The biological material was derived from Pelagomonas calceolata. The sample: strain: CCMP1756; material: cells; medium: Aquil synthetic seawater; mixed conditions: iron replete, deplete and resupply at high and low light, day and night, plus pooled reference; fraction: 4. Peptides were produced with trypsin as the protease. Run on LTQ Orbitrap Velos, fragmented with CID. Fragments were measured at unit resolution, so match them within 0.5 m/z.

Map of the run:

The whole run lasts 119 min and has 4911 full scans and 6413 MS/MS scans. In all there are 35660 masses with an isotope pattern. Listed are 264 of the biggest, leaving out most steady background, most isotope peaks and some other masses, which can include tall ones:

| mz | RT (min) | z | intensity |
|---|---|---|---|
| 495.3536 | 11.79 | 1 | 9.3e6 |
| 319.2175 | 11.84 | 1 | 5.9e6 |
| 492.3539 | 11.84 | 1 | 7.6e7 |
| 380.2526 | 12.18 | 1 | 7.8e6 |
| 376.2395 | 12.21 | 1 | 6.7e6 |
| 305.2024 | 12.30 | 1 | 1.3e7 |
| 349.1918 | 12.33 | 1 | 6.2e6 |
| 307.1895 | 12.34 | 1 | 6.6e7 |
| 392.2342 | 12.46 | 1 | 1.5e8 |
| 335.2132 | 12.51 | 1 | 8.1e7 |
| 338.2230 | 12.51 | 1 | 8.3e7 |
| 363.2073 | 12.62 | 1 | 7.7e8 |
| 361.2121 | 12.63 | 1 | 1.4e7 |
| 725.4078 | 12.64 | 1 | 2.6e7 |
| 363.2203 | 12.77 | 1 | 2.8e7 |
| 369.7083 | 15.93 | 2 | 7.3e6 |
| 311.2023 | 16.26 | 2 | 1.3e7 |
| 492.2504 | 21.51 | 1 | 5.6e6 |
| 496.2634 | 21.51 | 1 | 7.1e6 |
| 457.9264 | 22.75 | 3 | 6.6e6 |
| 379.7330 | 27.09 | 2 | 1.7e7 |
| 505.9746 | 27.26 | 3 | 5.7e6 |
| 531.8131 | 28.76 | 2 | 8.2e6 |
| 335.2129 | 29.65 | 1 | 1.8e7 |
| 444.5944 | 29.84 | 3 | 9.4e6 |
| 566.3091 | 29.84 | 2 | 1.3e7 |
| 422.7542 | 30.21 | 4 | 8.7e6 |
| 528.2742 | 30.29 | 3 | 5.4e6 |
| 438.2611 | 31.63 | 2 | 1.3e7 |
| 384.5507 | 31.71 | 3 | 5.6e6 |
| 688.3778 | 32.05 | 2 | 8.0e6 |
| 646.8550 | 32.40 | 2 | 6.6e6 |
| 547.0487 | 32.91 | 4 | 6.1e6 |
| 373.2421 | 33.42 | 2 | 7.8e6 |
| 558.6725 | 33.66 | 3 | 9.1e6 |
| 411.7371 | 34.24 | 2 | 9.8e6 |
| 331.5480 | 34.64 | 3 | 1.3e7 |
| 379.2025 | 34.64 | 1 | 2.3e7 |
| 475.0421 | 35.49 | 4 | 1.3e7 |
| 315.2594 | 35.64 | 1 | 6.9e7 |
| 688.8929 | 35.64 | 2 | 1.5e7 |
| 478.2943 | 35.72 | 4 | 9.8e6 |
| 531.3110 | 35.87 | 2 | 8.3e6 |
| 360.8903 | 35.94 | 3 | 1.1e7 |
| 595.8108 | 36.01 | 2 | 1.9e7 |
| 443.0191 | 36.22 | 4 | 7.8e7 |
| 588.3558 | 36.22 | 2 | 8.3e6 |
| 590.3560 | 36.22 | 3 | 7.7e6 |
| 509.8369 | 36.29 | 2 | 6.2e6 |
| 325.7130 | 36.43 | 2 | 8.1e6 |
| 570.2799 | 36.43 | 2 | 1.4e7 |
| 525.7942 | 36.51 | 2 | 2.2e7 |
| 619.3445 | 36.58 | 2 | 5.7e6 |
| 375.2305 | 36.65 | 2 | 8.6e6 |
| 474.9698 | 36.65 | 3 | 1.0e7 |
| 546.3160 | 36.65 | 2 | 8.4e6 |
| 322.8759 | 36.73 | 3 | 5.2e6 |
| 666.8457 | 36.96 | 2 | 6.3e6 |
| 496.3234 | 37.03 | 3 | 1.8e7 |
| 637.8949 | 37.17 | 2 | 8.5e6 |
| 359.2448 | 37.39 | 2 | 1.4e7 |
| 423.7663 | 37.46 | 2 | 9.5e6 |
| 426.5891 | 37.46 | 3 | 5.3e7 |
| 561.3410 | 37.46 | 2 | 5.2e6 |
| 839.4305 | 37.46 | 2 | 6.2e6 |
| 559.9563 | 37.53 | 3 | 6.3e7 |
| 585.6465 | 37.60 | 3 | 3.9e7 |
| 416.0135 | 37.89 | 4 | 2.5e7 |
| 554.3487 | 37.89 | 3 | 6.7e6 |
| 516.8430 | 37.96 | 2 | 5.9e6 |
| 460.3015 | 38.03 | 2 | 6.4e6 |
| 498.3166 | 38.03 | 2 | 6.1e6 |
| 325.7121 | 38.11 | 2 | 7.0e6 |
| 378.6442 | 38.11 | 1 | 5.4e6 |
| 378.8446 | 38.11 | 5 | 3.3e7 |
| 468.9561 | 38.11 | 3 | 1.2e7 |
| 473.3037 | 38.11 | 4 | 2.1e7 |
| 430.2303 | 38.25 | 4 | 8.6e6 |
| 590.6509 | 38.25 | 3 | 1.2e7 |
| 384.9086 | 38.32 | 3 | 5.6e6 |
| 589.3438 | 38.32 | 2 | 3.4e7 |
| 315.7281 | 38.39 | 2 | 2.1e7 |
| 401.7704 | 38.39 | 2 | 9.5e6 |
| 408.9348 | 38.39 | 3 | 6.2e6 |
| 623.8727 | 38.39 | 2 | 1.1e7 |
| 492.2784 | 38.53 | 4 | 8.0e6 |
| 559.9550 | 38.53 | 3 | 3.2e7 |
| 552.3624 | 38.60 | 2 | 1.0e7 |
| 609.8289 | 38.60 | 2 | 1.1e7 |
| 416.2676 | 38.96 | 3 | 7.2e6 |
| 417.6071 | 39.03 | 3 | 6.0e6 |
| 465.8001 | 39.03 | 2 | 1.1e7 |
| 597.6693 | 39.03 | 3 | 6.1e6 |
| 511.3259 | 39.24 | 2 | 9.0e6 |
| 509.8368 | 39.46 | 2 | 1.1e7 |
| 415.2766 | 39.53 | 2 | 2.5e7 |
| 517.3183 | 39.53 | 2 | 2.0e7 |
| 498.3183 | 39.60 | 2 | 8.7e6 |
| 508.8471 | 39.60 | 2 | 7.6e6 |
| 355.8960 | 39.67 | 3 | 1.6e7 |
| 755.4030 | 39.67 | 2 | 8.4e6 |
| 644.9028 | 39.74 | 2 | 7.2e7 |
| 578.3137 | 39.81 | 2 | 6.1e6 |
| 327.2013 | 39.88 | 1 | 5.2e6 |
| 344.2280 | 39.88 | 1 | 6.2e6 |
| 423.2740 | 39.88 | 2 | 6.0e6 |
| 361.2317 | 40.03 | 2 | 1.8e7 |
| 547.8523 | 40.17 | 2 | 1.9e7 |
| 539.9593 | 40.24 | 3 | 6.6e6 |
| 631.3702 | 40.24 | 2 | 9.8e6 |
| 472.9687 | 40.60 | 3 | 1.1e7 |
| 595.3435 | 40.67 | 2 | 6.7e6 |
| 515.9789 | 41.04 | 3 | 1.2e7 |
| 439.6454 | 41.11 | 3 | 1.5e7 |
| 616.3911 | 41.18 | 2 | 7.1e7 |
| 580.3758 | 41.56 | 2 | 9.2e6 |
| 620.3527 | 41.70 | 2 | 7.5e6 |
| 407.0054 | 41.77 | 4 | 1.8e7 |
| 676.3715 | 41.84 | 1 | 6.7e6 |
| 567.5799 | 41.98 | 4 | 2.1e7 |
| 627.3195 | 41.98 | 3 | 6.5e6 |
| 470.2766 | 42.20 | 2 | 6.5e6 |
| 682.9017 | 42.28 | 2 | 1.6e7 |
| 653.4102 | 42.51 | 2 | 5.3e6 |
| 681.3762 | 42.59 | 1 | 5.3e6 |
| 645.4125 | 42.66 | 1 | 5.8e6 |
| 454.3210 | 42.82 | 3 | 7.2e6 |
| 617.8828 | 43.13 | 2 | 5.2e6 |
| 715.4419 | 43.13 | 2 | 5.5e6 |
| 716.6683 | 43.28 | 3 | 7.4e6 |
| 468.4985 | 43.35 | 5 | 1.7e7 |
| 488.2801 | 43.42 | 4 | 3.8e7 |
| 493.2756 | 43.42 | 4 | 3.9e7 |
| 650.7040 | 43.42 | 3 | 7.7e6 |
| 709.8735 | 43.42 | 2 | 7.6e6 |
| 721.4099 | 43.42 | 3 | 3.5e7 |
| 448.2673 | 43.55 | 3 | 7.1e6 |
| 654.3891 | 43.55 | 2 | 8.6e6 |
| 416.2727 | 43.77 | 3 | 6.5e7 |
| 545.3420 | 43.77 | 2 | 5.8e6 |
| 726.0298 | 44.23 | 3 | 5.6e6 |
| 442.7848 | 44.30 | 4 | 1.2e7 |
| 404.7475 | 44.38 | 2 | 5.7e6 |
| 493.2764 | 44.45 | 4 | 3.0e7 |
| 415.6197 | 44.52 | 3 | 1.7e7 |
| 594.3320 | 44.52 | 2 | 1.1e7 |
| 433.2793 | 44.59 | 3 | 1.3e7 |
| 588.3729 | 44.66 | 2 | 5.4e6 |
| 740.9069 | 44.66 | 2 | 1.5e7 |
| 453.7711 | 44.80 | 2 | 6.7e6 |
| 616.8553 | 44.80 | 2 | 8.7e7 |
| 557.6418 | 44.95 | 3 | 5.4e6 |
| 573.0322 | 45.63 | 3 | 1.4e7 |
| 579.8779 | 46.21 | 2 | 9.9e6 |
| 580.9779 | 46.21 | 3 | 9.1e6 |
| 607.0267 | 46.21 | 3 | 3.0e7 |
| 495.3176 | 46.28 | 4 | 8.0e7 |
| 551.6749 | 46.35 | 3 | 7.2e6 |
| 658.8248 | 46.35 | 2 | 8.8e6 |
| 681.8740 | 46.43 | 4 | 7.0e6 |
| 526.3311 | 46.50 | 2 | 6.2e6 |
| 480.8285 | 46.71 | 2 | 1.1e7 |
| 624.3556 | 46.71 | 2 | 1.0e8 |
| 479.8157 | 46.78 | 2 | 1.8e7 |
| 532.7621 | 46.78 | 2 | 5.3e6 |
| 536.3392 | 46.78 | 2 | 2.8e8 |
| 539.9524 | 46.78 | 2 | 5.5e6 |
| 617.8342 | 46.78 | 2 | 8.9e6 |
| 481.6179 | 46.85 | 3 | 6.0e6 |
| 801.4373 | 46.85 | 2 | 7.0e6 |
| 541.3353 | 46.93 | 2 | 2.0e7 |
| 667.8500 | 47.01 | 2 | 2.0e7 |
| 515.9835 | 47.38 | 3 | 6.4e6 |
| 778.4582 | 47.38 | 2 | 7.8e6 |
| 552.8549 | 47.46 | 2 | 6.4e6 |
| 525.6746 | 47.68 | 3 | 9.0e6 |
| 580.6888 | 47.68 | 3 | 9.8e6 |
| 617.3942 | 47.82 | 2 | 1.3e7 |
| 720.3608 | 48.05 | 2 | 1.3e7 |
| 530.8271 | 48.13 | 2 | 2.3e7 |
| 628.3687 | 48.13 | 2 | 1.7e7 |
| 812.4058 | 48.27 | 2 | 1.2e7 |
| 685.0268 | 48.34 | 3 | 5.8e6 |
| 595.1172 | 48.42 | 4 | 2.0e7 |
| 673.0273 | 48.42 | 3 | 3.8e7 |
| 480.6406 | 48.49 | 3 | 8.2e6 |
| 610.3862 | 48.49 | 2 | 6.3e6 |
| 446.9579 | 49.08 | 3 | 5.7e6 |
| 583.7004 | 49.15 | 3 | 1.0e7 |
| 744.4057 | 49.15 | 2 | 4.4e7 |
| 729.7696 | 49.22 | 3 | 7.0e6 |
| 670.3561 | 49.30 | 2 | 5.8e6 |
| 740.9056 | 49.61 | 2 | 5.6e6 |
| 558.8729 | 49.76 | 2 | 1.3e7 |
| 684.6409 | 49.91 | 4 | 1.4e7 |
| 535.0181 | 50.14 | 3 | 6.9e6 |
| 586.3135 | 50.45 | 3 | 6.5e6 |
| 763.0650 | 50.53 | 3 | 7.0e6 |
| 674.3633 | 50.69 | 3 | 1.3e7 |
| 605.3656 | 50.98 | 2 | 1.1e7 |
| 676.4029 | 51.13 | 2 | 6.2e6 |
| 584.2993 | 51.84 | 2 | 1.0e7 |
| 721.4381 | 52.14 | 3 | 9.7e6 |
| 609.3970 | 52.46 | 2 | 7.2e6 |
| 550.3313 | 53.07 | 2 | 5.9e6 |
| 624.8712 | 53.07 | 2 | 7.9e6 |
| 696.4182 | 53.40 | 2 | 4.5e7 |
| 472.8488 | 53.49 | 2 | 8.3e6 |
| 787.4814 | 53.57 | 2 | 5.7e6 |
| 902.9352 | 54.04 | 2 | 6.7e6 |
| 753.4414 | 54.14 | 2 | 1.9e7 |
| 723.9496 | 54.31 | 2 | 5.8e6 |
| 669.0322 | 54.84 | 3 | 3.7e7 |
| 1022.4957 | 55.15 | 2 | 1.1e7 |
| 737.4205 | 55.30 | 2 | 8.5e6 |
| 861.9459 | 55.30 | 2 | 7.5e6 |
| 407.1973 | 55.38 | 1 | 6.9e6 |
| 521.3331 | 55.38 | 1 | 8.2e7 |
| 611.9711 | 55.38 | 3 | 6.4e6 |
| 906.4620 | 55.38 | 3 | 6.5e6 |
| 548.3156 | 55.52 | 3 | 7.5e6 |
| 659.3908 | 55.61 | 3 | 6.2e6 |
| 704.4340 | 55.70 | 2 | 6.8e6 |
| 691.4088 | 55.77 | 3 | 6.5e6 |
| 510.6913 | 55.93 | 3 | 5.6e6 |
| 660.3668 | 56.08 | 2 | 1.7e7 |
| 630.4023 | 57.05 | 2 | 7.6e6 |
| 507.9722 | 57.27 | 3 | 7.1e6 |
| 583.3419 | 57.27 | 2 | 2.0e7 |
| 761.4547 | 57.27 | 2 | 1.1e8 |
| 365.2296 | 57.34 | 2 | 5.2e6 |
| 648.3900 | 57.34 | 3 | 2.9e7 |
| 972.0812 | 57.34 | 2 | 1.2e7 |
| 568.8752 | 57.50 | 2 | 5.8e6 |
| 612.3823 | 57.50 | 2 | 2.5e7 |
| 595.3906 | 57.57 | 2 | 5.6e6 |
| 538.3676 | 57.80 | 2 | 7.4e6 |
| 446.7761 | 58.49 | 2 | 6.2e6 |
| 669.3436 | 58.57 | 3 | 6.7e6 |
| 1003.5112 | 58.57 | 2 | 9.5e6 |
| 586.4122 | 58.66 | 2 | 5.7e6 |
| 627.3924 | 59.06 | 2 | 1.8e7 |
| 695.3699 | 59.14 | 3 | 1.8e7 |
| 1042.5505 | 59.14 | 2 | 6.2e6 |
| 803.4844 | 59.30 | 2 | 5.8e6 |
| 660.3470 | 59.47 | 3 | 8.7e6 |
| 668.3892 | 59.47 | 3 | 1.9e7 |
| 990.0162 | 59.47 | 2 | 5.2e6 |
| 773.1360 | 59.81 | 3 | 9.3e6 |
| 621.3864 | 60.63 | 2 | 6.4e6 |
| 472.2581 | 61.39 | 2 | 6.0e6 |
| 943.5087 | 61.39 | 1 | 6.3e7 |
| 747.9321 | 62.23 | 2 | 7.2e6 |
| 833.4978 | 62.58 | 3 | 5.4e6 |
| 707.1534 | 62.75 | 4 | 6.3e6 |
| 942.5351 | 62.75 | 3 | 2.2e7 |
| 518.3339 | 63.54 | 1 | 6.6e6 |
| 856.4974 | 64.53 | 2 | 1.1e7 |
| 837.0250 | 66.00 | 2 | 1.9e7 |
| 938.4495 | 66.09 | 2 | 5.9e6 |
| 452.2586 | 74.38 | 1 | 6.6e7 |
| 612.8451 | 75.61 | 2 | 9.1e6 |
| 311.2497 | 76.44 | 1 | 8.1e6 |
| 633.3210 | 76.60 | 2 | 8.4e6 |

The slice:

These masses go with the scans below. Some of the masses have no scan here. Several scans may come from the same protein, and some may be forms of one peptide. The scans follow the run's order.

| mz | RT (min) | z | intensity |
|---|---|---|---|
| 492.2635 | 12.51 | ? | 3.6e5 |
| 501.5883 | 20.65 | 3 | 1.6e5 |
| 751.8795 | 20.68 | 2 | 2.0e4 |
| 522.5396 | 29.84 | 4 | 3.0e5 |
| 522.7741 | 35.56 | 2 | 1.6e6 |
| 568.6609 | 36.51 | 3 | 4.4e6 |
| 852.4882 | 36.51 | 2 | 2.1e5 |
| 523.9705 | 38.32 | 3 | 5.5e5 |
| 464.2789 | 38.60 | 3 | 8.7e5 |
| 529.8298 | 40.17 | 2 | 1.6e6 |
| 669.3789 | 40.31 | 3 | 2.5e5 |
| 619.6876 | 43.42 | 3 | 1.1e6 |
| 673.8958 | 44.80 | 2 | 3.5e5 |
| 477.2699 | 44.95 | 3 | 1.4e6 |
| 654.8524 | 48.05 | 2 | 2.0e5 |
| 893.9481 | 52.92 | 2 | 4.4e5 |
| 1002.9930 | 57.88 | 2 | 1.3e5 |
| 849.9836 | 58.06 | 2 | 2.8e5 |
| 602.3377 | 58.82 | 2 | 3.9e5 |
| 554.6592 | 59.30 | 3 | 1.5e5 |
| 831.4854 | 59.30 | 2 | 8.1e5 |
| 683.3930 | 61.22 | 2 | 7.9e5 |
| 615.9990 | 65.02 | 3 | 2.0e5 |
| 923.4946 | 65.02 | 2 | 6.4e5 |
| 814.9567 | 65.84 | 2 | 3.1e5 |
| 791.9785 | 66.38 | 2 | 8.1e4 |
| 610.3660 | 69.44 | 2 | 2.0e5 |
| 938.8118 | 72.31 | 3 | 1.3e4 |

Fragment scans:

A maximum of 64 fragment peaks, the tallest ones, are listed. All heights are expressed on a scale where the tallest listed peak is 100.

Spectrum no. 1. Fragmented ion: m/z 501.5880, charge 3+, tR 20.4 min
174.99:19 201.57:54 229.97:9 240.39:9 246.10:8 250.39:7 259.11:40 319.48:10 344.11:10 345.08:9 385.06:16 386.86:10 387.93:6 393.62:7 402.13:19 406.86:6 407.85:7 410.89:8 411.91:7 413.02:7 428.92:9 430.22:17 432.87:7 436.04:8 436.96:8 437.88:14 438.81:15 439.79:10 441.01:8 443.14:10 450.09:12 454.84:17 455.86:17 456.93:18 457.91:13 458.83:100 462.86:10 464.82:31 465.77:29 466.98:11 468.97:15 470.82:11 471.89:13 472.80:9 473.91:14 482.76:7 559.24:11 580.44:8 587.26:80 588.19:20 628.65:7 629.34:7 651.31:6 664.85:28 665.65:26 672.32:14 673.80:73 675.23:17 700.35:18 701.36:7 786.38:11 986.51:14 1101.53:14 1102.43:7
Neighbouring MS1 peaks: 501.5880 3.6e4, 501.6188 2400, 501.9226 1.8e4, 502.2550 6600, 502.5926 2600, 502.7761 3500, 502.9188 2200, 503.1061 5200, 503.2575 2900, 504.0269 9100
Ranked matches:
* (tmt)-NNEINGDDARR, probability 99%
From: PSI-F (PCAL00307_LOCUS5645, A0A7S3ZQ66)
Fragment matches:
ion	m/z
y8++	458.83
b3+	587.26
y3++	201.57
y4++	259.11
b10++	664.85
b3+ M+1	588.19
y1+	174.99
y3+ or y7++	402.13
b4+	700.35
a2+	430.22
a4+ or y6-NH3+	672.32
b7+	986.51
b8+	1101.53
a3+	559.24
b1+	344.11
y10++	580.44
b4+ M+1	701.36
b5++	407.85
b8+ M+1	1102.43

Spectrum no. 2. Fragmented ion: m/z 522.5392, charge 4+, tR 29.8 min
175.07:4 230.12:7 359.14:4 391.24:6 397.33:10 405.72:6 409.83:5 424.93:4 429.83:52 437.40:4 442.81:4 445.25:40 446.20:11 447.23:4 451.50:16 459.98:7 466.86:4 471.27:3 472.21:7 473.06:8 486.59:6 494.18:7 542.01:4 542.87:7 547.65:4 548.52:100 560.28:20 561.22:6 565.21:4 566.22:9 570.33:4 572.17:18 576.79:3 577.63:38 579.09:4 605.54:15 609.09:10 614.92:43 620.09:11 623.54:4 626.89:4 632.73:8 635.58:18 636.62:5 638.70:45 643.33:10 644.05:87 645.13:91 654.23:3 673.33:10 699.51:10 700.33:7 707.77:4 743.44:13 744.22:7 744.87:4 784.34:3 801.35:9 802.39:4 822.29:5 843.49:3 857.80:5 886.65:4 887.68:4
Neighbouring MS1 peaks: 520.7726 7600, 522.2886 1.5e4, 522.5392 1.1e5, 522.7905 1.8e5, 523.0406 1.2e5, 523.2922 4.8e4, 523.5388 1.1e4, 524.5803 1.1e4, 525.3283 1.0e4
Ranked matches:
* (tmt)-EANK(tmt)NRDQLDAQAR, probability 95%
From: Uncharacterized protein (PECAL_2P03580, A0A8J2S851)
Fragment matches:
ion	m/z
b10+++	548.52
b7++	644.05
b7+++	429.83
b13+++	638.70
b12+++	614.92
y4+	445.25
y5+	560.28
b11+++	572.17
b4++	451.50
y4+ M+1	446.20
y6+	673.33
y7+	801.35
y5+ M+1	561.22
y1+	175.07
b1+	359.14
y7+ M+1	802.39

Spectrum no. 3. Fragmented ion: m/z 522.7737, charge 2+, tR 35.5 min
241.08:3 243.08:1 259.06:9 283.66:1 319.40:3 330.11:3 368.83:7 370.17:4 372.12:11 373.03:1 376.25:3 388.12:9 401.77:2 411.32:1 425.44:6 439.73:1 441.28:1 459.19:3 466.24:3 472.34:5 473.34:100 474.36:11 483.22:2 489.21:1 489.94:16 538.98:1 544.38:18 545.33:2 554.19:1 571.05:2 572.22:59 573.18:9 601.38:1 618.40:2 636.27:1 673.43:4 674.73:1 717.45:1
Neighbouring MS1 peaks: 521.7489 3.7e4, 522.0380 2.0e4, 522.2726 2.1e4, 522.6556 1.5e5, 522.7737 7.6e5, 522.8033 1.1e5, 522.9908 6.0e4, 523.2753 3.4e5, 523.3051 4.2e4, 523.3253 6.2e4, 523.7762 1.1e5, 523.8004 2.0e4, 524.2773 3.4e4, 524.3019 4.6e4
Ranked matches:
* (ac)-AEEEAPK(tmt), probability 99%
From: Uncharacterized protein (PECAL_6P05980, A0A8J2X3H0)
Fragment matches:
ion	m/z
y2+	473.34
b5+	572.22
y3+	544.38
b3+	372.12
y2+ M+1	474.36
b5+ M+1	573.18
y4+	673.43
y1+	376.25
y6++	466.24
y3+ M+1	545.33
b4-H2O+	483.22
b3+ M+1	373.03

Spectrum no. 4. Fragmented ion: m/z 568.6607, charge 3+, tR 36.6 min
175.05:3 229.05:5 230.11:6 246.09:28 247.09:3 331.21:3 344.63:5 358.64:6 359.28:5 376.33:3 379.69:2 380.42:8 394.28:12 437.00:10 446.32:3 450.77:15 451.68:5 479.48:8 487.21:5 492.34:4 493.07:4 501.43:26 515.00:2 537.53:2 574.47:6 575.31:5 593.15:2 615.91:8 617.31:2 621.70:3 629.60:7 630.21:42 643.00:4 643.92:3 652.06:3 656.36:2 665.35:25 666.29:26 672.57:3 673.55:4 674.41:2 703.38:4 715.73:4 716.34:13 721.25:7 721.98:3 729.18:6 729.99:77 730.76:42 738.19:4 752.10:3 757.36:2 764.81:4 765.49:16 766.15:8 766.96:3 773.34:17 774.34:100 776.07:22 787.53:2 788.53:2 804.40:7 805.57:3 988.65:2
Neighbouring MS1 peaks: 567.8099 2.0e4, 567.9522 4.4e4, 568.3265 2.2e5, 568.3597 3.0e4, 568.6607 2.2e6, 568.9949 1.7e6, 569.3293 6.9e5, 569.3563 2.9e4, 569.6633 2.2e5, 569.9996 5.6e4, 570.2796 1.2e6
Ranked matches:
* (tmt)-EK(tmt)ALTEQAEAR, probability 99%
From: Large ribosomal subunit protein eL19 domain-containing protein (PCAL00307_LOCUS18394, A0A6S8XEU5)
Fragment matches:
ion	m/z
b9++	729.99
b7++	630.21
y2+	246.09
b5++	501.43
b8++	665.35
b10++	765.49
b4++ or y8-NH3++	450.77
b2+	716.34
b3++ or y7-NH3++	394.28
y7+	804.40
b1+	359.28
y10++	673.55
y6+	703.38
a1+	331.21
y7+ M+1	805.57
y4+	446.32
y1+	175.05
b3+	787.53

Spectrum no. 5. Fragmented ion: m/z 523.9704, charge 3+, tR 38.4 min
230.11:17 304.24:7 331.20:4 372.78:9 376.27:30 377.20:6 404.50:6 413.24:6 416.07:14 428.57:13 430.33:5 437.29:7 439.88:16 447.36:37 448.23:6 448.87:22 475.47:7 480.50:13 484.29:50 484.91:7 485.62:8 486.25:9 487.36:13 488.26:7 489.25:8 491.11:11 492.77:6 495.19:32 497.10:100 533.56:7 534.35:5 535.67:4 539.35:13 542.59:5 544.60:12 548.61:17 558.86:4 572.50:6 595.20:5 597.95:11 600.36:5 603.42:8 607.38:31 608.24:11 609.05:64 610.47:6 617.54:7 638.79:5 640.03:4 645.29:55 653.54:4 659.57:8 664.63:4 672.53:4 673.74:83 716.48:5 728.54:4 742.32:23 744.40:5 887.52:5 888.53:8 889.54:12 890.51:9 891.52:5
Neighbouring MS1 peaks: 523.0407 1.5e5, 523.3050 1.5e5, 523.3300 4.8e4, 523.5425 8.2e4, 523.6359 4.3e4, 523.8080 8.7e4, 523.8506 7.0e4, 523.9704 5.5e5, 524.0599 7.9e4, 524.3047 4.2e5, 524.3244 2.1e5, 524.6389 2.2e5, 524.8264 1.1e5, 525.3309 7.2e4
Ranked matches:
* (tmt)-DHLETAAVQK(tmt), probability 60%
From: Adenosine kinase (PECAL_4P09690, A0A8J2X447), if the peptide is right
Fragment matches:
ion	m/z
b7++	484.29
y1+	376.27
b6++	448.87
b6-H2O++	439.88
y2-NH3+	487.36
b9++	597.95
y2-H2O+	486.25
y3+	603.42
y1+ M+1	377.20
b5++	413.24
b3+	595.20

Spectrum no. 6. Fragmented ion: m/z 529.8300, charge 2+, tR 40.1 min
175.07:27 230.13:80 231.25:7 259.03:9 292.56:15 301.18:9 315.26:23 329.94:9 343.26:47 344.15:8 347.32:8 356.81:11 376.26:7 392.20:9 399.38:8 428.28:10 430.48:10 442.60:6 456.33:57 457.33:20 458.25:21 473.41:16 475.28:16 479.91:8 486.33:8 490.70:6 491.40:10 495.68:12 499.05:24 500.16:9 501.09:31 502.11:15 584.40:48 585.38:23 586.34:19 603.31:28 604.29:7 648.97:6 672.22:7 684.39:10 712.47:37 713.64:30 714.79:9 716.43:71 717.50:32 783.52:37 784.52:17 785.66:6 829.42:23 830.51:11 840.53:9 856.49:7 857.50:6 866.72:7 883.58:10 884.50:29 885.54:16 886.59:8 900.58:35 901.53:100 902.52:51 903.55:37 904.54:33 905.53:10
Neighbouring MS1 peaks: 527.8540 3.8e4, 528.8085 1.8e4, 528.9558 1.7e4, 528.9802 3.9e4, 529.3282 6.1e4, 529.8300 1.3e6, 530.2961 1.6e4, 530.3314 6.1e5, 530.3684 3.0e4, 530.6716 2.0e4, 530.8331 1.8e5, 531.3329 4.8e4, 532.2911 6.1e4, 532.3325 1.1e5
Ranked matches:
* (tmt)-LIQQATR, probability 99%
From: C2H2-type domain-containing protein (PECAL_2P15390, A0A8J2SB26)
Fragment matches:
ion	m/z
y6+	716.43
b2+	456.33
b3+	584.40
b1+	343.26
b4+	712.47
b5+	783.52
y6+ M+1	717.50
b6+	884.50
y5+	603.31
y1+	175.07
a1+	315.26
b3+ M+1	585.38
y4-NH3+	458.25
b2+ M+1	457.33
b5+ M+1	784.52
y4+	475.28
b6+ M+1	885.54
a2+	428.28
y3+	347.32
a6+	856.49
y5+ M+1	604.29

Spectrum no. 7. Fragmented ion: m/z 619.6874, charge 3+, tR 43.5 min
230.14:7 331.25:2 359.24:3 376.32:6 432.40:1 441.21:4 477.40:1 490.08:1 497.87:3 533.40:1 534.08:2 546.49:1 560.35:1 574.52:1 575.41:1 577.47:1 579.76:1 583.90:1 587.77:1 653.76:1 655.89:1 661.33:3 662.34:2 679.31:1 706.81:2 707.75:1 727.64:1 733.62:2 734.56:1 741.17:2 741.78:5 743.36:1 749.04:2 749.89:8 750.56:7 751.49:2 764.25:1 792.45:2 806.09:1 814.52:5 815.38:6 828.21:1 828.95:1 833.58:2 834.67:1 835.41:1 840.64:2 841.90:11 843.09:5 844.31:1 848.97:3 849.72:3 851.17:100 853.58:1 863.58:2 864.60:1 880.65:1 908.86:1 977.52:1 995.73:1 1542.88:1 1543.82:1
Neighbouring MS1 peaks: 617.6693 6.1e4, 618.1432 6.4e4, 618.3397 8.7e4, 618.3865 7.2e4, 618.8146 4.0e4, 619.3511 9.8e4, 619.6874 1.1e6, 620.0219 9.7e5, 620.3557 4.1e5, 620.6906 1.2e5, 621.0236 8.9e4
Ranked matches:
* (tmt)-ESTNMANFK(tmt)K(tmt), probability 90%
From: PITH domain-containing protein (PECAL_3P03410, A0A8J2SNI6)
Fragment matches:
ion	m/z
y9++	749.89
y1+	376.32
y4++	497.87
b1+	359.24
b4+	661.33
b5+	792.45
y2+	733.62
b7+	977.52
y2+ M+1	734.56

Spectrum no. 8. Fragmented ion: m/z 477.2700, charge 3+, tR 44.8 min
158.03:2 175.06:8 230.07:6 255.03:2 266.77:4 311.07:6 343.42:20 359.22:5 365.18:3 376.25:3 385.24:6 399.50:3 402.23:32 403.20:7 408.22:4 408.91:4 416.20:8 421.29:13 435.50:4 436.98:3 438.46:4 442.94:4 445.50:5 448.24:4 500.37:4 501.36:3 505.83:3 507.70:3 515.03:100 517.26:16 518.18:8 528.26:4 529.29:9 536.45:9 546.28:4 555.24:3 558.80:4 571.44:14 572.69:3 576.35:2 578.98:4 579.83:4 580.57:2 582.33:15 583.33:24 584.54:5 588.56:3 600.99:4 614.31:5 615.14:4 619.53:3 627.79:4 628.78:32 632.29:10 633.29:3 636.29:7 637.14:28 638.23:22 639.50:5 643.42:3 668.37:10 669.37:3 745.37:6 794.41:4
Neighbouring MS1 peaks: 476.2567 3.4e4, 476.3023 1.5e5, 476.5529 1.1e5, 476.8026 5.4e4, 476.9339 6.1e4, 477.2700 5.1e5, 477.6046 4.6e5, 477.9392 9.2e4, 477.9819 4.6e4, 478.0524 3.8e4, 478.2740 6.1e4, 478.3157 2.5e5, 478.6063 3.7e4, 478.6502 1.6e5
Ranked matches:
* (tmt)-EGIRIDDLNR, probability 99%
From: RRM domain-containing protein (PECAL_1P00270, A0A8J2SWV1)
Fragment matches:
ion	m/z
b7++	515.03
b9++	628.78
y3+	402.23
b4++	343.42
y4+	517.26
b8++	571.44
b4-NH3+	668.37
y5+	632.29
b3+	529.29
y9++	536.45
b2+	416.20
y4+ M+1	518.18
y1+	175.06
y3+ M+1	403.20
y3-NH3+	385.24
y6+	745.37
b1+	359.22
y5+ M+1	633.29
b4-NH3+ M+1	669.37
y1-NH3+	158.03

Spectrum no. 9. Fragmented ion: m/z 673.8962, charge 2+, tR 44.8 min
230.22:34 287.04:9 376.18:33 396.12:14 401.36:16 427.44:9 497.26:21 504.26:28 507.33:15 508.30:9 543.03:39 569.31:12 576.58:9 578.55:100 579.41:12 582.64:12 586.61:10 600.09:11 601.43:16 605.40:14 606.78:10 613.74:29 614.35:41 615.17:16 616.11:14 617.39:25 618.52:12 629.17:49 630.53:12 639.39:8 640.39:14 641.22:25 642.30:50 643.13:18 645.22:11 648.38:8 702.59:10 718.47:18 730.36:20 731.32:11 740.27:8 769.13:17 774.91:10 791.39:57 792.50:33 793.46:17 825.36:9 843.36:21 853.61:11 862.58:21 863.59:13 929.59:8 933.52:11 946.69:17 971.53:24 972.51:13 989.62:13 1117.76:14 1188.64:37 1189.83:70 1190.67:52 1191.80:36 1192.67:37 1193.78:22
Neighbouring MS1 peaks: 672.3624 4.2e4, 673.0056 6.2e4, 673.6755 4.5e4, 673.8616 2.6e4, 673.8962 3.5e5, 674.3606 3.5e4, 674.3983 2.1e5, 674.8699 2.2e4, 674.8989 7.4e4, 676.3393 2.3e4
Ranked matches:
* (tmt)-GGGPMTLQK(tmt), probability 99%
From: STI1/HOP DP domain-containing protein (PCAL00307_LOCUS20784, A0A7S4A6G6)
Fragment matches:
ion	m/z
b5+	629.17
y1+	376.18
y2+	504.26
y3+	617.39
b8+	971.53
b7+	843.36
b6+	730.36
y4+	718.47
b8+ M+1	972.51
y3+ M+1	618.52
b6+ M+1	731.32
b1+	287.04
b7-H2O+	825.36

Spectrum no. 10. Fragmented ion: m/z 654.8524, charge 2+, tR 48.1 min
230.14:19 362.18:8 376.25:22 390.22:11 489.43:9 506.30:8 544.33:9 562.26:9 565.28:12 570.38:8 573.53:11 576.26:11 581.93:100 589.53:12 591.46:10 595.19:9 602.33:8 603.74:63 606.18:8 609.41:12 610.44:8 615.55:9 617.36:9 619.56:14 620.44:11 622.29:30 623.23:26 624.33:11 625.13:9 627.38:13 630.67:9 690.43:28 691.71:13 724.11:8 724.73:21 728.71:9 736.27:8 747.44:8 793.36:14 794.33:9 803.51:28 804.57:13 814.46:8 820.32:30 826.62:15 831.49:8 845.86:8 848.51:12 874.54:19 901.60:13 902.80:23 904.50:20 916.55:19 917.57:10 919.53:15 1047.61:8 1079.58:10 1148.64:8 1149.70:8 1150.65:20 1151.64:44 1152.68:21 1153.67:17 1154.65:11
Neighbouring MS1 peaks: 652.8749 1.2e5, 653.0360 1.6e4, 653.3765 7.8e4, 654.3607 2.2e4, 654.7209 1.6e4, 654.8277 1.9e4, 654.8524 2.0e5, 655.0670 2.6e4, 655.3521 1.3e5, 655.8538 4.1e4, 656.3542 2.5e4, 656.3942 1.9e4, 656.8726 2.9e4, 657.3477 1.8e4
Ranked matches:
* (tmt)-C(cam)ATQLIMSR, probability 99%
From: Dynamin-type G domain-containing protein (PECAL_3P05840, A0A8J2SEQ3)
Fragment matches:
ion	m/z
b5+	803.51
b4+	690.43
y3-NH3+	376.25
b6+	916.55
y8+	919.53
y5+	619.56
b5+ M+1	804.57
y8-H2O+	901.60
y7+	848.51
b1+	390.22
b6+ M+1	917.57
b3-H2O+	544.33
b3+	562.26
y7-NH3+	831.49
b7+	1047.61
y6+	747.44
y4+	506.30
a1+	362.18

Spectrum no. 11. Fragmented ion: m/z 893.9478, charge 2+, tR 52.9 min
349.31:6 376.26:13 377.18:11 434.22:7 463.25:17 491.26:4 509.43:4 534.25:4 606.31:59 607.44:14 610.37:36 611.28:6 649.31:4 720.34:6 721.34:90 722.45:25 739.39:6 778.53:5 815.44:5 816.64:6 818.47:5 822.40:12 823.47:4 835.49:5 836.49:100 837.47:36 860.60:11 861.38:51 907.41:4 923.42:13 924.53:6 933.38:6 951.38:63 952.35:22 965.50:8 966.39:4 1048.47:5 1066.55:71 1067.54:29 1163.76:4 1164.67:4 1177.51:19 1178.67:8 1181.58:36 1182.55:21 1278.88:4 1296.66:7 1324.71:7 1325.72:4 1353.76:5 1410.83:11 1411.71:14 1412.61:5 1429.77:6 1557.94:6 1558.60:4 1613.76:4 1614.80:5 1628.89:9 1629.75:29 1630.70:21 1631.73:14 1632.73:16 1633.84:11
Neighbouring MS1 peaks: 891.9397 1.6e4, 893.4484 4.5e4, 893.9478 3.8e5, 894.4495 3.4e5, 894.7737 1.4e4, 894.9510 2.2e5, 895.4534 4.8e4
Ranked matches:
* (tmt)-FGGDDTEPEFSK(tmt), probability 99%
From: Uncharacterized protein (PECAL_4P06870, A0A8J2SIP7)
Fragment matches:
ion	m/z
y5+	836.49
b5+	721.34
y7+	1066.55
b7+	951.38
b4+	606.31
y3+	610.37
y8+	1181.58
y5+ M+1	837.47
y7+ M+1	1067.54
b5+ M+1	722.45
b7+ M+1	952.35
y8+ M+1	1182.55
b9+	1177.51
y2+ or a3+	463.25
b4+ M+1	607.44
b11+	1411.71
y1+	376.26
a7+	923.42
b6+	822.40
y11+	1410.83
b9+ M+1	1178.67
y6+	965.50
b2+	434.22
b10+	1324.71
y4+	739.39
b7-H2O+	933.38
y3+ M+1	611.28
a1+	349.31
y10+	1353.76
b8+	1048.47
y5-H2O+	818.47
b11+ M+1	1412.61
b6+ M+1	823.47
b10+ M+1	1325.72
y6+ M+1	966.39
b3+	491.26

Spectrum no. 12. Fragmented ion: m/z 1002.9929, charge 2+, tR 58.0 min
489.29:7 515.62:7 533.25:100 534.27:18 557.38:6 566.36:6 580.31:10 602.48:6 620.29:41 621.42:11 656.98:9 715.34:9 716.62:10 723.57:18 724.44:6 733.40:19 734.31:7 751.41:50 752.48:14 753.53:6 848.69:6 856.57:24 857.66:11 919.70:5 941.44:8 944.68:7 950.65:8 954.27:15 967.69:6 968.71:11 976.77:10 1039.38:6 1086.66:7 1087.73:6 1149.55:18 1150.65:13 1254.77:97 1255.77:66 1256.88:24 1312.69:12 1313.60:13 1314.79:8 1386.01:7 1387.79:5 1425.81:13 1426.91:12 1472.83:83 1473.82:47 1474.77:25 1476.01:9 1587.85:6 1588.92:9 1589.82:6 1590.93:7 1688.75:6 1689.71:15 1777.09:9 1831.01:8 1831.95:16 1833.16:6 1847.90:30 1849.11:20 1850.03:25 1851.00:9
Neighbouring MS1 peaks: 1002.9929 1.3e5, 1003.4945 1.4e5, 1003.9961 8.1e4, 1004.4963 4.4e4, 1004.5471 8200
Ranked matches:
* (tmt)-STDSMPATEYIYLER, probability 99%
From: Potassium channel domain-containing protein (PECAL_2P27580, A0A8J2WI99)
Fragment matches:
ion	m/z
b3+	533.25
y10+	1254.77
y12+	1472.83
y10+ M+1	1255.77
b5+	751.41
y12+ M+1	1473.82
b4+	620.29
y6+	856.57
b5-H2O+	733.40
b9+	1149.55
b3+ M+1	534.27
a5+	723.57
b5+ M+1	752.48
b11+	1425.81
b9+ M+1	1150.65
b10+ M+1	1313.60
b11+ M+1	1426.91
b10+	1312.69
b4+ M+1	621.42
y6+ M+1	857.66
y4+	580.31
b12+	1588.92
b14+	1831.01
y8+	1086.66
b5-H2O+ M+1	734.31
y13+	1587.85
y7-H2O+	967.69
b6+	848.69
b4-H2O+	602.48
y14+	1688.75
b12+ M+1	1589.82
y8+ M+1	1087.73
b7+	919.70

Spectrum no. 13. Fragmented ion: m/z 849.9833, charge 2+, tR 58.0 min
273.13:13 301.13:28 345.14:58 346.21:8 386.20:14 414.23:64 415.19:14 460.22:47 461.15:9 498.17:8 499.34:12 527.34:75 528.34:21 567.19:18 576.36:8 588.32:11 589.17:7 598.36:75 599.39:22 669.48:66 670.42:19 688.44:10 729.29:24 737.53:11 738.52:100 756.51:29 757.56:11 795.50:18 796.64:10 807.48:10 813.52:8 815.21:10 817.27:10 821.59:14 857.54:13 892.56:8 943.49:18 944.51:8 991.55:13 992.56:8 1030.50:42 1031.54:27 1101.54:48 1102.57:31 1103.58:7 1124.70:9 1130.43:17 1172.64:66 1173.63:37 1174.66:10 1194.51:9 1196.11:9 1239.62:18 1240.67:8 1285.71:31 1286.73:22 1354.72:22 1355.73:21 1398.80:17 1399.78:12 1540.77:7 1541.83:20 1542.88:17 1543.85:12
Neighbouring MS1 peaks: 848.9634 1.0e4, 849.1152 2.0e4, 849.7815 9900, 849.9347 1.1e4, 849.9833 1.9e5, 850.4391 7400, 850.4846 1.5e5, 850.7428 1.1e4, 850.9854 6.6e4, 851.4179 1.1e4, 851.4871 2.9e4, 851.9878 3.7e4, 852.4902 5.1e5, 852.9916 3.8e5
Ranked matches:
* (tmt)-ALLAASTPAVDDLGR, probability 99%
From: C2H2-type domain-containing protein (PECAL_2P15390, A0A8J2SB26)
Fragment matches:
ion	m/z
b6-H2O+	738.52
b4+	598.36
b3+	527.34
b5+	669.48
y12+	1172.64
b2+	414.23
y3+	345.14
y11+	1101.54
y4+	460.22
y10+	1030.50
y12+ M+1	1173.63
y11+ M+1	1102.57
y13+	1285.71
b6+	756.51
b1+	301.13
y10+ M+1	1031.54
b12+	1354.72
y13+ M+1	1286.73
b4+ M+1	599.39
b3+ M+1	528.34
b12+ M+1	1355.73
b5+ M+1	670.42
b11+	1239.62
y9+	943.49
y14+	1398.80
b2+ M+1	415.19
a2+	386.20
a1+	273.13
b7+	857.54
a3+	499.34
y14+ M+1	1399.78
b6+ M+1	757.56
y4+ M+1	461.15
b10+	1124.70
b11+ M+1	1240.67
y9+ M+1	944.51

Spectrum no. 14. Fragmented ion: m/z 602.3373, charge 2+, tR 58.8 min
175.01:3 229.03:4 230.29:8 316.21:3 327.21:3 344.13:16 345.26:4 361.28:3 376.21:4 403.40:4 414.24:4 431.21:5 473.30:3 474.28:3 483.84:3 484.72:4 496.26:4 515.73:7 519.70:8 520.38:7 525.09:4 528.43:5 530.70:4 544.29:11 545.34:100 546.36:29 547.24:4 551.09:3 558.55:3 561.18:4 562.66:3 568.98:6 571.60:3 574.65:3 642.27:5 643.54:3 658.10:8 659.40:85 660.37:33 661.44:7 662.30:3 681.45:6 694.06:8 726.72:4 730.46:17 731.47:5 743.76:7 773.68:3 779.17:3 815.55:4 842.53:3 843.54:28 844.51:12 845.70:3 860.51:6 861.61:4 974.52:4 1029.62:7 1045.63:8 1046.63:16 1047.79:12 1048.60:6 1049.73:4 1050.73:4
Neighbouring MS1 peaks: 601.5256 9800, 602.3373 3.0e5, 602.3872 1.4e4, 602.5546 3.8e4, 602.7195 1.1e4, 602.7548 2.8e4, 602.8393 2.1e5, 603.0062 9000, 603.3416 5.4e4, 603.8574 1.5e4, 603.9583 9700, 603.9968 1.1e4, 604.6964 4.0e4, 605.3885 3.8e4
Ranked matches:
* (tmt)-NSLDALWR, probability 99%
From: Uncharacterized protein (PECAL_3P25260, A0A8J2SRZ1)
Fragment matches:
ion	m/z
y4+	545.34
b4+	659.40
y5+	660.37
y4+ M+1	546.36
b6+	843.54
b5+	730.46
b1+ or y2-NH3+	344.13
b6+ M+1	844.51
b3+	544.29
y5+ M+1	661.44
b7+	1029.62
y7+	860.51
b5+ M+1	731.47
b2+	431.21
b2-NH3+	414.24
a6+	815.55
y7+ M+1	861.61
y7-H2O+	842.53
a1+	316.21
y2+	361.28
y3+	474.28

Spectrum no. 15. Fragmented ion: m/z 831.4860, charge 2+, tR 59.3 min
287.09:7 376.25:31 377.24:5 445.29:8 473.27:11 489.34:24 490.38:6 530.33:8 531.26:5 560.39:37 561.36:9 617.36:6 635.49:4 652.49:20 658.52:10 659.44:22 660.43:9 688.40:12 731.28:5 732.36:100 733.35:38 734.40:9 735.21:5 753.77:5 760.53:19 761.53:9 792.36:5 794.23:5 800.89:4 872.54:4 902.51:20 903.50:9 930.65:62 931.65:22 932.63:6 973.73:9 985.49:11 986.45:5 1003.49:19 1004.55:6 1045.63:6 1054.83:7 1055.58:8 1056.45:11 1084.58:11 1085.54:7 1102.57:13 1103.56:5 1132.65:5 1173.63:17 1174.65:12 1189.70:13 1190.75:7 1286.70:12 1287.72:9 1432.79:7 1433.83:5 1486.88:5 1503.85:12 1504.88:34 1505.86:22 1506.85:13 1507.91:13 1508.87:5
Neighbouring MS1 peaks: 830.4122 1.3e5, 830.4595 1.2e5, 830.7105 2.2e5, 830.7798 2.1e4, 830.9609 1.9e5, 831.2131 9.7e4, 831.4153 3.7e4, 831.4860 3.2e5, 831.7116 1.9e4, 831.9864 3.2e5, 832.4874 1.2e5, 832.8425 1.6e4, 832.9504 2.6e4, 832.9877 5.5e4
Ranked matches:
* (tmt)-GWGSDVATVALK(tmt), probability 99%
From: Adenosine kinase (PECAL_4P09690, A0A8J2X447)
Fragment matches:
ion	m/z
b5+	732.36
y7+	930.65
b5+ M+1	733.35
y3+	560.39
y1+	376.25
y2+	489.34
y7+ M+1	931.65
y4+	659.44
b7+	902.51
b8+	1003.49
y5+	760.53
b10+	1173.63
y10+	1189.70
b9+	1102.57
y11++	688.40
b10+ M+1	1174.65
b11+	1286.70
b2+	473.27
b8-H2O+	985.49
b9-H2O+	1084.58
y5+ M+1	761.53
y3+ M+1	561.36
b11+ M+1	1287.72
b7+ M+1	903.50
y4+ M+1	660.43
a2+	445.29
b3+	530.33
y10+ M+1	1190.75
b1+	287.09
b9-H2O+ M+1	1085.54
b4+	617.36
b8+ M+1	1004.55
y2+ M+1	490.38
y8+	1045.63
b9+ M+1	1103.56
y1+ M+1	377.24
y9+	1132.65
b8-H2O+ M+1	986.45

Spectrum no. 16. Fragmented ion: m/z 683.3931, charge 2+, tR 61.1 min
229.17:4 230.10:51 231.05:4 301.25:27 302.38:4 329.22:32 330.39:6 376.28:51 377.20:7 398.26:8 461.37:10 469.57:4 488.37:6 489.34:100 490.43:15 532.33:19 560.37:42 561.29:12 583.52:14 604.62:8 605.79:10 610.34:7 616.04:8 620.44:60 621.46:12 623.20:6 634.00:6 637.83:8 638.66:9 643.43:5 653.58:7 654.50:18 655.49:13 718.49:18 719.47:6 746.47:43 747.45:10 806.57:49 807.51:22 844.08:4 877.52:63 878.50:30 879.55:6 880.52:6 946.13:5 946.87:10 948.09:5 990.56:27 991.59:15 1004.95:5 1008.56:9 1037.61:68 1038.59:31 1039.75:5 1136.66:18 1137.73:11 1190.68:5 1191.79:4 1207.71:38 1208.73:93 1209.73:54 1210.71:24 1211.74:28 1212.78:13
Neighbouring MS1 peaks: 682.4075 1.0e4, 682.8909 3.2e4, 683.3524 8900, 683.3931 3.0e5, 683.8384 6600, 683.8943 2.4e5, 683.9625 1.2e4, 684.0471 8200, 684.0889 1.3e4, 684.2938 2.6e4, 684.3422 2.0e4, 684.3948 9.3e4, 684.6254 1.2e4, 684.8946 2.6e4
Ranked matches:
* (tmt)-VC(cam)AWMLK(tmt), probability 99%
From: Adenosine kinase (PECAL_4P09690, A0A8J2X447)
Fragment matches:
ion	m/z
b2+ or y2+	489.34
y6+	1037.61
y5+ or b5+	877.52
y3+	620.44
y1+	376.28
y4+	806.57
b4+	746.47
b3+	560.37
b1+	329.22
y6+ M+1	1038.59
b6+	990.56
a1+	301.25
y4+ M+1	807.51
a3+	532.33
b6+ M+1	991.59
y3+ M+1	621.46
b3+ M+1	561.29
b4+ M+1	747.45
a2+	461.37
y1+ M+1	377.20

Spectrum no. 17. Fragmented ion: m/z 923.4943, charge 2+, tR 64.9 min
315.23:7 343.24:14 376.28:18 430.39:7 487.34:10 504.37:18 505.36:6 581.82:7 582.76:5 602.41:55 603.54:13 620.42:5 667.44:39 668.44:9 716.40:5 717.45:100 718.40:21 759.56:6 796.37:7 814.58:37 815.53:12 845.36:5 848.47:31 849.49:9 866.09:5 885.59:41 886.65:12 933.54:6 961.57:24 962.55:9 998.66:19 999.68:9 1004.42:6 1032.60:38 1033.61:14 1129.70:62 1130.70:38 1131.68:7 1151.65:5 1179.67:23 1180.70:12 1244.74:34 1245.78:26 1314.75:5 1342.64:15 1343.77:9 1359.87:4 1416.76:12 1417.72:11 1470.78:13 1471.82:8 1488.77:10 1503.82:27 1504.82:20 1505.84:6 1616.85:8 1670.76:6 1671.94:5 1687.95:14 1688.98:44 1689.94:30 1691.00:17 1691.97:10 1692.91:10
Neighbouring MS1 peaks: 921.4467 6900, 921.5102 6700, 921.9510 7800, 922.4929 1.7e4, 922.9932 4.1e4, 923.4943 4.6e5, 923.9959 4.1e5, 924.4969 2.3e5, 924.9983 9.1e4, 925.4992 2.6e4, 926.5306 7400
Ranked matches:
* (tmt)-LSGDDMLAFYQK(tmt), probability 99%
From: phosphopyruvate hydratase (PCAL00307_LOCUS10986, A0A7S4E7Q5)
Fragment matches:
ion	m/z
b5+	717.45
y7+	1129.70
b4+	602.41
y5+	885.59
y3+	667.44
y7+ M+1	1130.70
b8+	1032.60
y4+	814.58
y8+	1244.74
b6+	848.47
y11+	1503.82
y8+ M+1	1245.78
b7+	961.57
b9+	1179.67
b5+ M+1	718.40
y11+ M+1	1504.82
y6+	998.66
y2+	504.37
y1+	376.28
b10+	1342.64
b8+ M+1	1033.61
b1+	343.24
b4+ M+1	603.54
b11+	1470.78
b9+ M+1	1180.70
y5+ M+1	886.65
y4+ M+1	815.53
y10+	1416.76
y10+ M+1	1417.72
b3+	487.34
b7+ M+1	962.55
y6+ M+1	999.68
b6+ M+1	849.49
b10+ M+1	1343.77
y3+ M+1	668.44
b11+ M+1	1471.82
a1+	315.23
b2+	430.39
y2+ M+1	505.36
a7+	933.54
a9+	1151.65
a10+	1314.75
y9+	1359.87

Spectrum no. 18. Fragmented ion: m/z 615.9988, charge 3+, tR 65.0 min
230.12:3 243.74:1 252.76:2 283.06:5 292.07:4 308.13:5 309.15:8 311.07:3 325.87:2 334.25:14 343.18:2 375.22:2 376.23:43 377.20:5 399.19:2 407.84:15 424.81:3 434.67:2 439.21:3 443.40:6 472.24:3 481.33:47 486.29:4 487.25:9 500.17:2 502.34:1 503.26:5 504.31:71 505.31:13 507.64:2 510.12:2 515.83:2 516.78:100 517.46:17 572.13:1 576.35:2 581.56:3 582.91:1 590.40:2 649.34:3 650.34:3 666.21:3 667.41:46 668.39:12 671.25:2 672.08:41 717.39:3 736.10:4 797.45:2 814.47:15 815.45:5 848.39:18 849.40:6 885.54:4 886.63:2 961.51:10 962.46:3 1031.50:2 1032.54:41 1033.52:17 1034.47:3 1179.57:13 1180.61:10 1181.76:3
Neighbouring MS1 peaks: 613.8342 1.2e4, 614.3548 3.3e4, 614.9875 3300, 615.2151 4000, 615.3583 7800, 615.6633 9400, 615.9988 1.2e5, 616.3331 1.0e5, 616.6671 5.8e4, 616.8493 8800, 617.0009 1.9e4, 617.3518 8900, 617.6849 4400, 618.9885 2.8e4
Same neutral mass as scan 17, in a different charge state and at about the same time. The peaks in common include scan 17's b7+, b8+, b9+, y1+, y2+, y3+, y4+ and y5+.
Ranked matches:
* (tmt)-LSGDDMLAFYQK(tmt), probability 99%
From: phosphopyruvate hydratase (PCAL00307_LOCUS10986, A0A7S4E7Q5)
Fragment matches:
ion	m/z
b8++	516.78
y2+	504.31
b7++	481.33
y3+	667.41
y1+	376.23
b8+	1032.54
b10++	672.08
b6+	848.39
b8+ M+1	1033.52
y4++	407.84
y4+	814.47
y3++	334.25
b9+	1179.57
y2+ M+1	505.31
y3+ M+1	668.39
b7+	961.51
b9+ M+1	1180.61
b3+	487.25
b6+ M+1	849.40
y5++	443.40
y4+ M+1	815.45
y1+ M+1	377.20
y5+	885.54
y2-H2O+	486.29
b11++	736.10
y3-NH3+	650.34
b5+	717.39
b7+ M+1	962.46
y3-H2O+	649.34
b7-H2O++	472.24
b6++	424.81
b9++	590.40
y5+ M+1	886.63

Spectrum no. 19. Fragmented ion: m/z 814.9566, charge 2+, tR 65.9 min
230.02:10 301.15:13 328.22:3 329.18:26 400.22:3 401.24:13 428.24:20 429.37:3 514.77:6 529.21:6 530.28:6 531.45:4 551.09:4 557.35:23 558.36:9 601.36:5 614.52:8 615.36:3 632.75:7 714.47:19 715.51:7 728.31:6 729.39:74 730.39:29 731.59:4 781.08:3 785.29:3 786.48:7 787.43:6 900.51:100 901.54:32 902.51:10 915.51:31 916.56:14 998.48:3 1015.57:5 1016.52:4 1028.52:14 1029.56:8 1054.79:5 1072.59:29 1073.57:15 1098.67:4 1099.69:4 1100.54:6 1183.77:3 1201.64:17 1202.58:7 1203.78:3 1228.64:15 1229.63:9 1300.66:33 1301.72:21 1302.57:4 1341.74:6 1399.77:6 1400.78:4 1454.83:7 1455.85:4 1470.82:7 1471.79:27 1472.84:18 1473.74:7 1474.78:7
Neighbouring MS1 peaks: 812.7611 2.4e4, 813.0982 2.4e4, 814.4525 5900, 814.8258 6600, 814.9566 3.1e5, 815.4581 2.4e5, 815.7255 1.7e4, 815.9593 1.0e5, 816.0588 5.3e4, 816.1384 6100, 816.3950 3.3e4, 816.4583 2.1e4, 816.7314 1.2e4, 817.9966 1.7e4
Ranked matches:
* (tmt)-VVEGDGELAELLR, probability 99%
From: C2H2-type domain-containing protein (PECAL_2P15390, A0A8J2SB26)
Fragment matches:
ion	m/z
y8+	900.51
b5+	729.39
y12+	1300.66
y8+ M+1	901.54
b7+	915.51
y10+	1072.59
b5+ M+1	730.39
b1+	329.18
b3+	557.35
y12+ M+1	1301.72
b2+	428.24
y6+	714.47
y11+	1201.64
y10+ M+1	1073.57
b10+	1228.64
b8+	1028.52
b7+ M+1	916.56
y3+	401.24
a1+	301.15
b3+ M+1	558.36
b10+ M+1	1229.63
b8+ M+1	1029.56
y11+ M+1	1202.58
y6+ M+1	715.51
b12+	1454.83
b6+	786.48
y4+	530.28
b11+	1341.74
y5+	601.36
y9+	1015.57
b12+ M+1	1455.85
y9+ M+1	1016.52
b2+ M+1	429.37
a2+	400.22
y9-NH3+	998.48

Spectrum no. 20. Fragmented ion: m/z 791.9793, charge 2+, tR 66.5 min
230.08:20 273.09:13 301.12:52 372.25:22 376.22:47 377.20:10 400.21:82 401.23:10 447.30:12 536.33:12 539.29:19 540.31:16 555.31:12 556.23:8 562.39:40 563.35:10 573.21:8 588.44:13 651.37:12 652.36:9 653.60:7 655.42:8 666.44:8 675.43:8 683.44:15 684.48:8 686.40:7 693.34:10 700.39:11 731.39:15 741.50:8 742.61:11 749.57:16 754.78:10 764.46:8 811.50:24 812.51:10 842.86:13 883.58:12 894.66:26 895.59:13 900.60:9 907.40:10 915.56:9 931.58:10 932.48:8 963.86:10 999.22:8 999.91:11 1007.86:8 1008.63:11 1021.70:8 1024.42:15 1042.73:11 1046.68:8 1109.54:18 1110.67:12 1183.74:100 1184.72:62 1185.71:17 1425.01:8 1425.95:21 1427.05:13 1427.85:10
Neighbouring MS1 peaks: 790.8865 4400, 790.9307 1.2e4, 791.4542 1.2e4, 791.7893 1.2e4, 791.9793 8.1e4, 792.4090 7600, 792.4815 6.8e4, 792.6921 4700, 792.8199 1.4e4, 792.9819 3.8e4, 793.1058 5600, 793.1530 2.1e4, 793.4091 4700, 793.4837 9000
Ranked matches:
* (tmt)-AVPWQPLWK(tmt), probability 99%
From: Uncharacterized protein (PECAL_6P05980, A0A8J2X3H0)
Fragment matches:
ion	m/z
y7+	1183.74
b2+	400.21
y7+ M+1	1184.72
b1+	301.12
y1+	376.22
y2+	562.39
b5+	811.50
a2+	372.25
b4+	683.44
y5-NH3+	883.58
y1+ M+1	377.20
b2+ M+1	401.23
y2+ M+1	563.35
b5+ M+1	812.51
y5+	900.60
a4+	655.42
b4+ M+1	684.48
y3+	675.43
b7+	1021.70

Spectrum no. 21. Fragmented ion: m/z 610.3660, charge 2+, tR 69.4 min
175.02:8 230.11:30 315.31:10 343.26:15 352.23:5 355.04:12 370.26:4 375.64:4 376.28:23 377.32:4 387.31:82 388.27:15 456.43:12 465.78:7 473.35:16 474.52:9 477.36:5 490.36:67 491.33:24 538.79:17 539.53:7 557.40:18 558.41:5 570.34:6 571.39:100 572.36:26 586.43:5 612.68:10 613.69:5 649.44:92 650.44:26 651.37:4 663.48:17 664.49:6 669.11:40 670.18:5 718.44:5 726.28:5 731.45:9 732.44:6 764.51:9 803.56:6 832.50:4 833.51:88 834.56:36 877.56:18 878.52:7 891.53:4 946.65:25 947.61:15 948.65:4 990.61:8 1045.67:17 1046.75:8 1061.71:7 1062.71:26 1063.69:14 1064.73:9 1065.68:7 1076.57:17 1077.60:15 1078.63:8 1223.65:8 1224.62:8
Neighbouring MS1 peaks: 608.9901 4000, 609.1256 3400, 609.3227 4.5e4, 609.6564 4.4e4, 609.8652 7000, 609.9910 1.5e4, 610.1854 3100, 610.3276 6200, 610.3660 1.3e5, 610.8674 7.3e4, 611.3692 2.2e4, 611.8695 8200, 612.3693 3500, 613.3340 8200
Ranked matches:
* (tmt)-ILDFDLVR, probability 99%
From: inositol-3-phosphate synthase (PECAL_4P04090, A0A8J2SIC8)
Fragment matches:
ion	m/z
b3+	571.39
y5+	649.44
b5+	833.51
y3+	387.31
b5+ M+1	834.56
y5+ M+1	650.44
b3+ M+1	572.36
b6+	946.65
y7+	877.56
b7+	1045.67
b1+	343.26
y3+ M+1	388.27
b6+ M+1	947.61
b2+	456.43
a1+	315.31
y6+	764.51
y1+	175.02
b7+ M+1	1046.75
y7+ M+1	878.52
b4+	718.44
y3-NH3+	370.26

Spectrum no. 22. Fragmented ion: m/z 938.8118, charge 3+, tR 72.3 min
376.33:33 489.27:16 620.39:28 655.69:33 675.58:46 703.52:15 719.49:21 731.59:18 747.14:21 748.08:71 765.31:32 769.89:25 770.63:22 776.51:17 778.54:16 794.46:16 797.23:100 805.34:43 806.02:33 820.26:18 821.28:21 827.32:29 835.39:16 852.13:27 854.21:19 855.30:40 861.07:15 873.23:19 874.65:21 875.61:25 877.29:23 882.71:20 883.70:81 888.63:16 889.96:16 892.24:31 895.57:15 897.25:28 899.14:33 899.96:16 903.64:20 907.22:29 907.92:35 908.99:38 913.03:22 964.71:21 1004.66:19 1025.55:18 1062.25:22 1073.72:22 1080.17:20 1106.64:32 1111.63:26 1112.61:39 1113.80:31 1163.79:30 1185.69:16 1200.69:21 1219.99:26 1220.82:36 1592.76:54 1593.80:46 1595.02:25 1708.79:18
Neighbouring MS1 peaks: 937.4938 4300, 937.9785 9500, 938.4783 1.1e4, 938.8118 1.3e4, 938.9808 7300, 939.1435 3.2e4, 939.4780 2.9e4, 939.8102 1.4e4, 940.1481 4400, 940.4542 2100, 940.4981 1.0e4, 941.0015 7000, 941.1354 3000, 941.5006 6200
Ranked matches:
* (tmt)-SGETEDDYIADLAVGLC(cam)TGEIK(tmt), probability 90%
From: phosphopyruvate hydratase (PCAL00307_LOCUS10986, A0A7S4E7Q5)
Fragment matches:
ion	m/z
b15++	883.70
y4+	675.58
b13++	805.34
b14++	855.30
y1+	376.33
y8+	1106.64
b20++	1163.79
b21++	1219.99
b12++	769.89
b15-H2O++	874.65
b14+	1708.79
y5+	776.51
y2+	489.27

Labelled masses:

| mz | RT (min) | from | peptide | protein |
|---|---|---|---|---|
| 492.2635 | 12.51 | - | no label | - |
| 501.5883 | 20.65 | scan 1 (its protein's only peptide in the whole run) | (tmt)-NNEINGDDARR | PSI-F (A0A7S3ZQ66) (rests on one peptide) |
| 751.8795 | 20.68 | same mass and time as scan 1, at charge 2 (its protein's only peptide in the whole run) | (tmt)-NNEINGDDARR | PSI-F (A0A7S3ZQ66) (rests on one peptide) |
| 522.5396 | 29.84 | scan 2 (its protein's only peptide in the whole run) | (tmt)-EANK(tmt)NRDQLDAQAR | Uncharacterized protein (A0A8J2S851) (rests on one peptide) |
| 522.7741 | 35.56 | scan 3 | (ac)-AEEEAPK(tmt) | Uncharacterized protein (A0A8J2X3H0) |
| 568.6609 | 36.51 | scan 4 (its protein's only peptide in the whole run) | (tmt)-EK(tmt)ALTEQAEAR | Large ribosomal subunit protein eL19 domain-containing protein (A0A6S8XEU5) (rests on one peptide) |
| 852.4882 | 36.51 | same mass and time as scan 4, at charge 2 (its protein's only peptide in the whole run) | (tmt)-EK(tmt)ALTEQAEAR | Large ribosomal subunit protein eL19 domain-containing protein (A0A6S8XEU5) (rests on one peptide) |
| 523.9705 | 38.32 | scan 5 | (tmt)-DHLETAAVQK(tmt) (uncertain) | Adenosine kinase (A0A8J2X447), if the peptide is right |
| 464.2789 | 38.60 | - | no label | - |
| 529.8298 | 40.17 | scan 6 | (tmt)-LIQQATR | C2H2-type domain-containing protein (A0A8J2SB26) |
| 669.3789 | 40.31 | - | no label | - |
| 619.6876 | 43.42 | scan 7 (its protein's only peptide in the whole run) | (tmt)-ESTNMANFK(tmt)K(tmt) | PITH domain-containing protein (A0A8J2SNI6) (rests on one peptide) |
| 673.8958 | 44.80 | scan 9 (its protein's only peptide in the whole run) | (tmt)-GGGPMTLQK(tmt) | STI1/HOP DP domain-containing protein (A0A7S4A6G6) (rests on one peptide) |
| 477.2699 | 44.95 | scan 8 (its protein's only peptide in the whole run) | (tmt)-EGIRIDDLNR | RRM domain-containing protein (A0A8J2SWV1) (rests on one peptide) |
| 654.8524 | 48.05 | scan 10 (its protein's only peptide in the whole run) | (tmt)-C(cam)ATQLIMSR | Dynamin-type G domain-containing protein (A0A8J2SEQ3) (rests on one peptide) |
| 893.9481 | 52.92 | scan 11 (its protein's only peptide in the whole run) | (tmt)-FGGDDTEPEFSK(tmt) | Uncharacterized protein (A0A8J2SIP7) (rests on one peptide) |
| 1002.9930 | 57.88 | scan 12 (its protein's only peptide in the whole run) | (tmt)-STDSMPATEYIYLER | Potassium channel domain-containing protein (A0A8J2WI99) (rests on one peptide) |
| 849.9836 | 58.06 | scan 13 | (tmt)-ALLAASTPAVDDLGR | C2H2-type domain-containing protein (A0A8J2SB26) |
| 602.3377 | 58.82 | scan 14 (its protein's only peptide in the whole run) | (tmt)-NSLDALWR | Uncharacterized protein (A0A8J2SRZ1) (rests on one peptide) |
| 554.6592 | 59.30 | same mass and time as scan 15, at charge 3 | (tmt)-GWGSDVATVALK(tmt) | Adenosine kinase (A0A8J2X447) |
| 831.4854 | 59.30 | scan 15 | (tmt)-GWGSDVATVALK(tmt) | Adenosine kinase (A0A8J2X447) |
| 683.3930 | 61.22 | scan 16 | (tmt)-VC(cam)AWMLK(tmt) | Adenosine kinase (A0A8J2X447) |
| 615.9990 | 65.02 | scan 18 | (tmt)-LSGDDMLAFYQK(tmt) | phosphopyruvate hydratase (A0A7S4E7Q5) |
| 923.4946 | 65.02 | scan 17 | (tmt)-LSGDDMLAFYQK(tmt) | phosphopyruvate hydratase (A0A7S4E7Q5) |
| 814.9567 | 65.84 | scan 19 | (tmt)-VVEGDGELAELLR | C2H2-type domain-containing protein (A0A8J2SB26) |
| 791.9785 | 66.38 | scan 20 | (tmt)-AVPWQPLWK(tmt) | Uncharacterized protein (A0A8J2X3H0) |
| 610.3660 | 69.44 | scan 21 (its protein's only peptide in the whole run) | (tmt)-ILDFDLVR | inositol-3-phosphate synthase (A0A8J2SIC8) (rests on one peptide) |
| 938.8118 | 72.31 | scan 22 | (tmt)-SGETEDDYIADLAVGLC(cam)TGEIK(tmt) | phosphopyruvate hydratase (A0A7S4E7Q5) |

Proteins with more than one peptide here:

- Scans 3 and 20: 2 peptides of Uncharacterized protein (PECAL_6P05980, A0A8J2X3H0). These scans cover residues 596-604 and 866-872 of its 924 residues.
- Scans 6, 13 and 19: 3 peptides of C2H2-type domain-containing protein (PECAL_2P15390, A0A8J2SB26). These scans cover residues 287-301, 354-366 and 487-493 of its 714 residues.
- Scans 15 and 16: 2 peptides of Adenosine kinase (PECAL_4P09690, A0A8J2X447). These scans cover residues 108-114 and 275-286 of its 387 residues. Scan 5 may belong here too.
- Scans 17, 18 and 22: 2 peptides of phosphopyruvate hydratase (PCAL00307_LOCUS10986, A0A7S4E7Q5). These scans cover residues 292-303 and 396-417 of its 457 residues.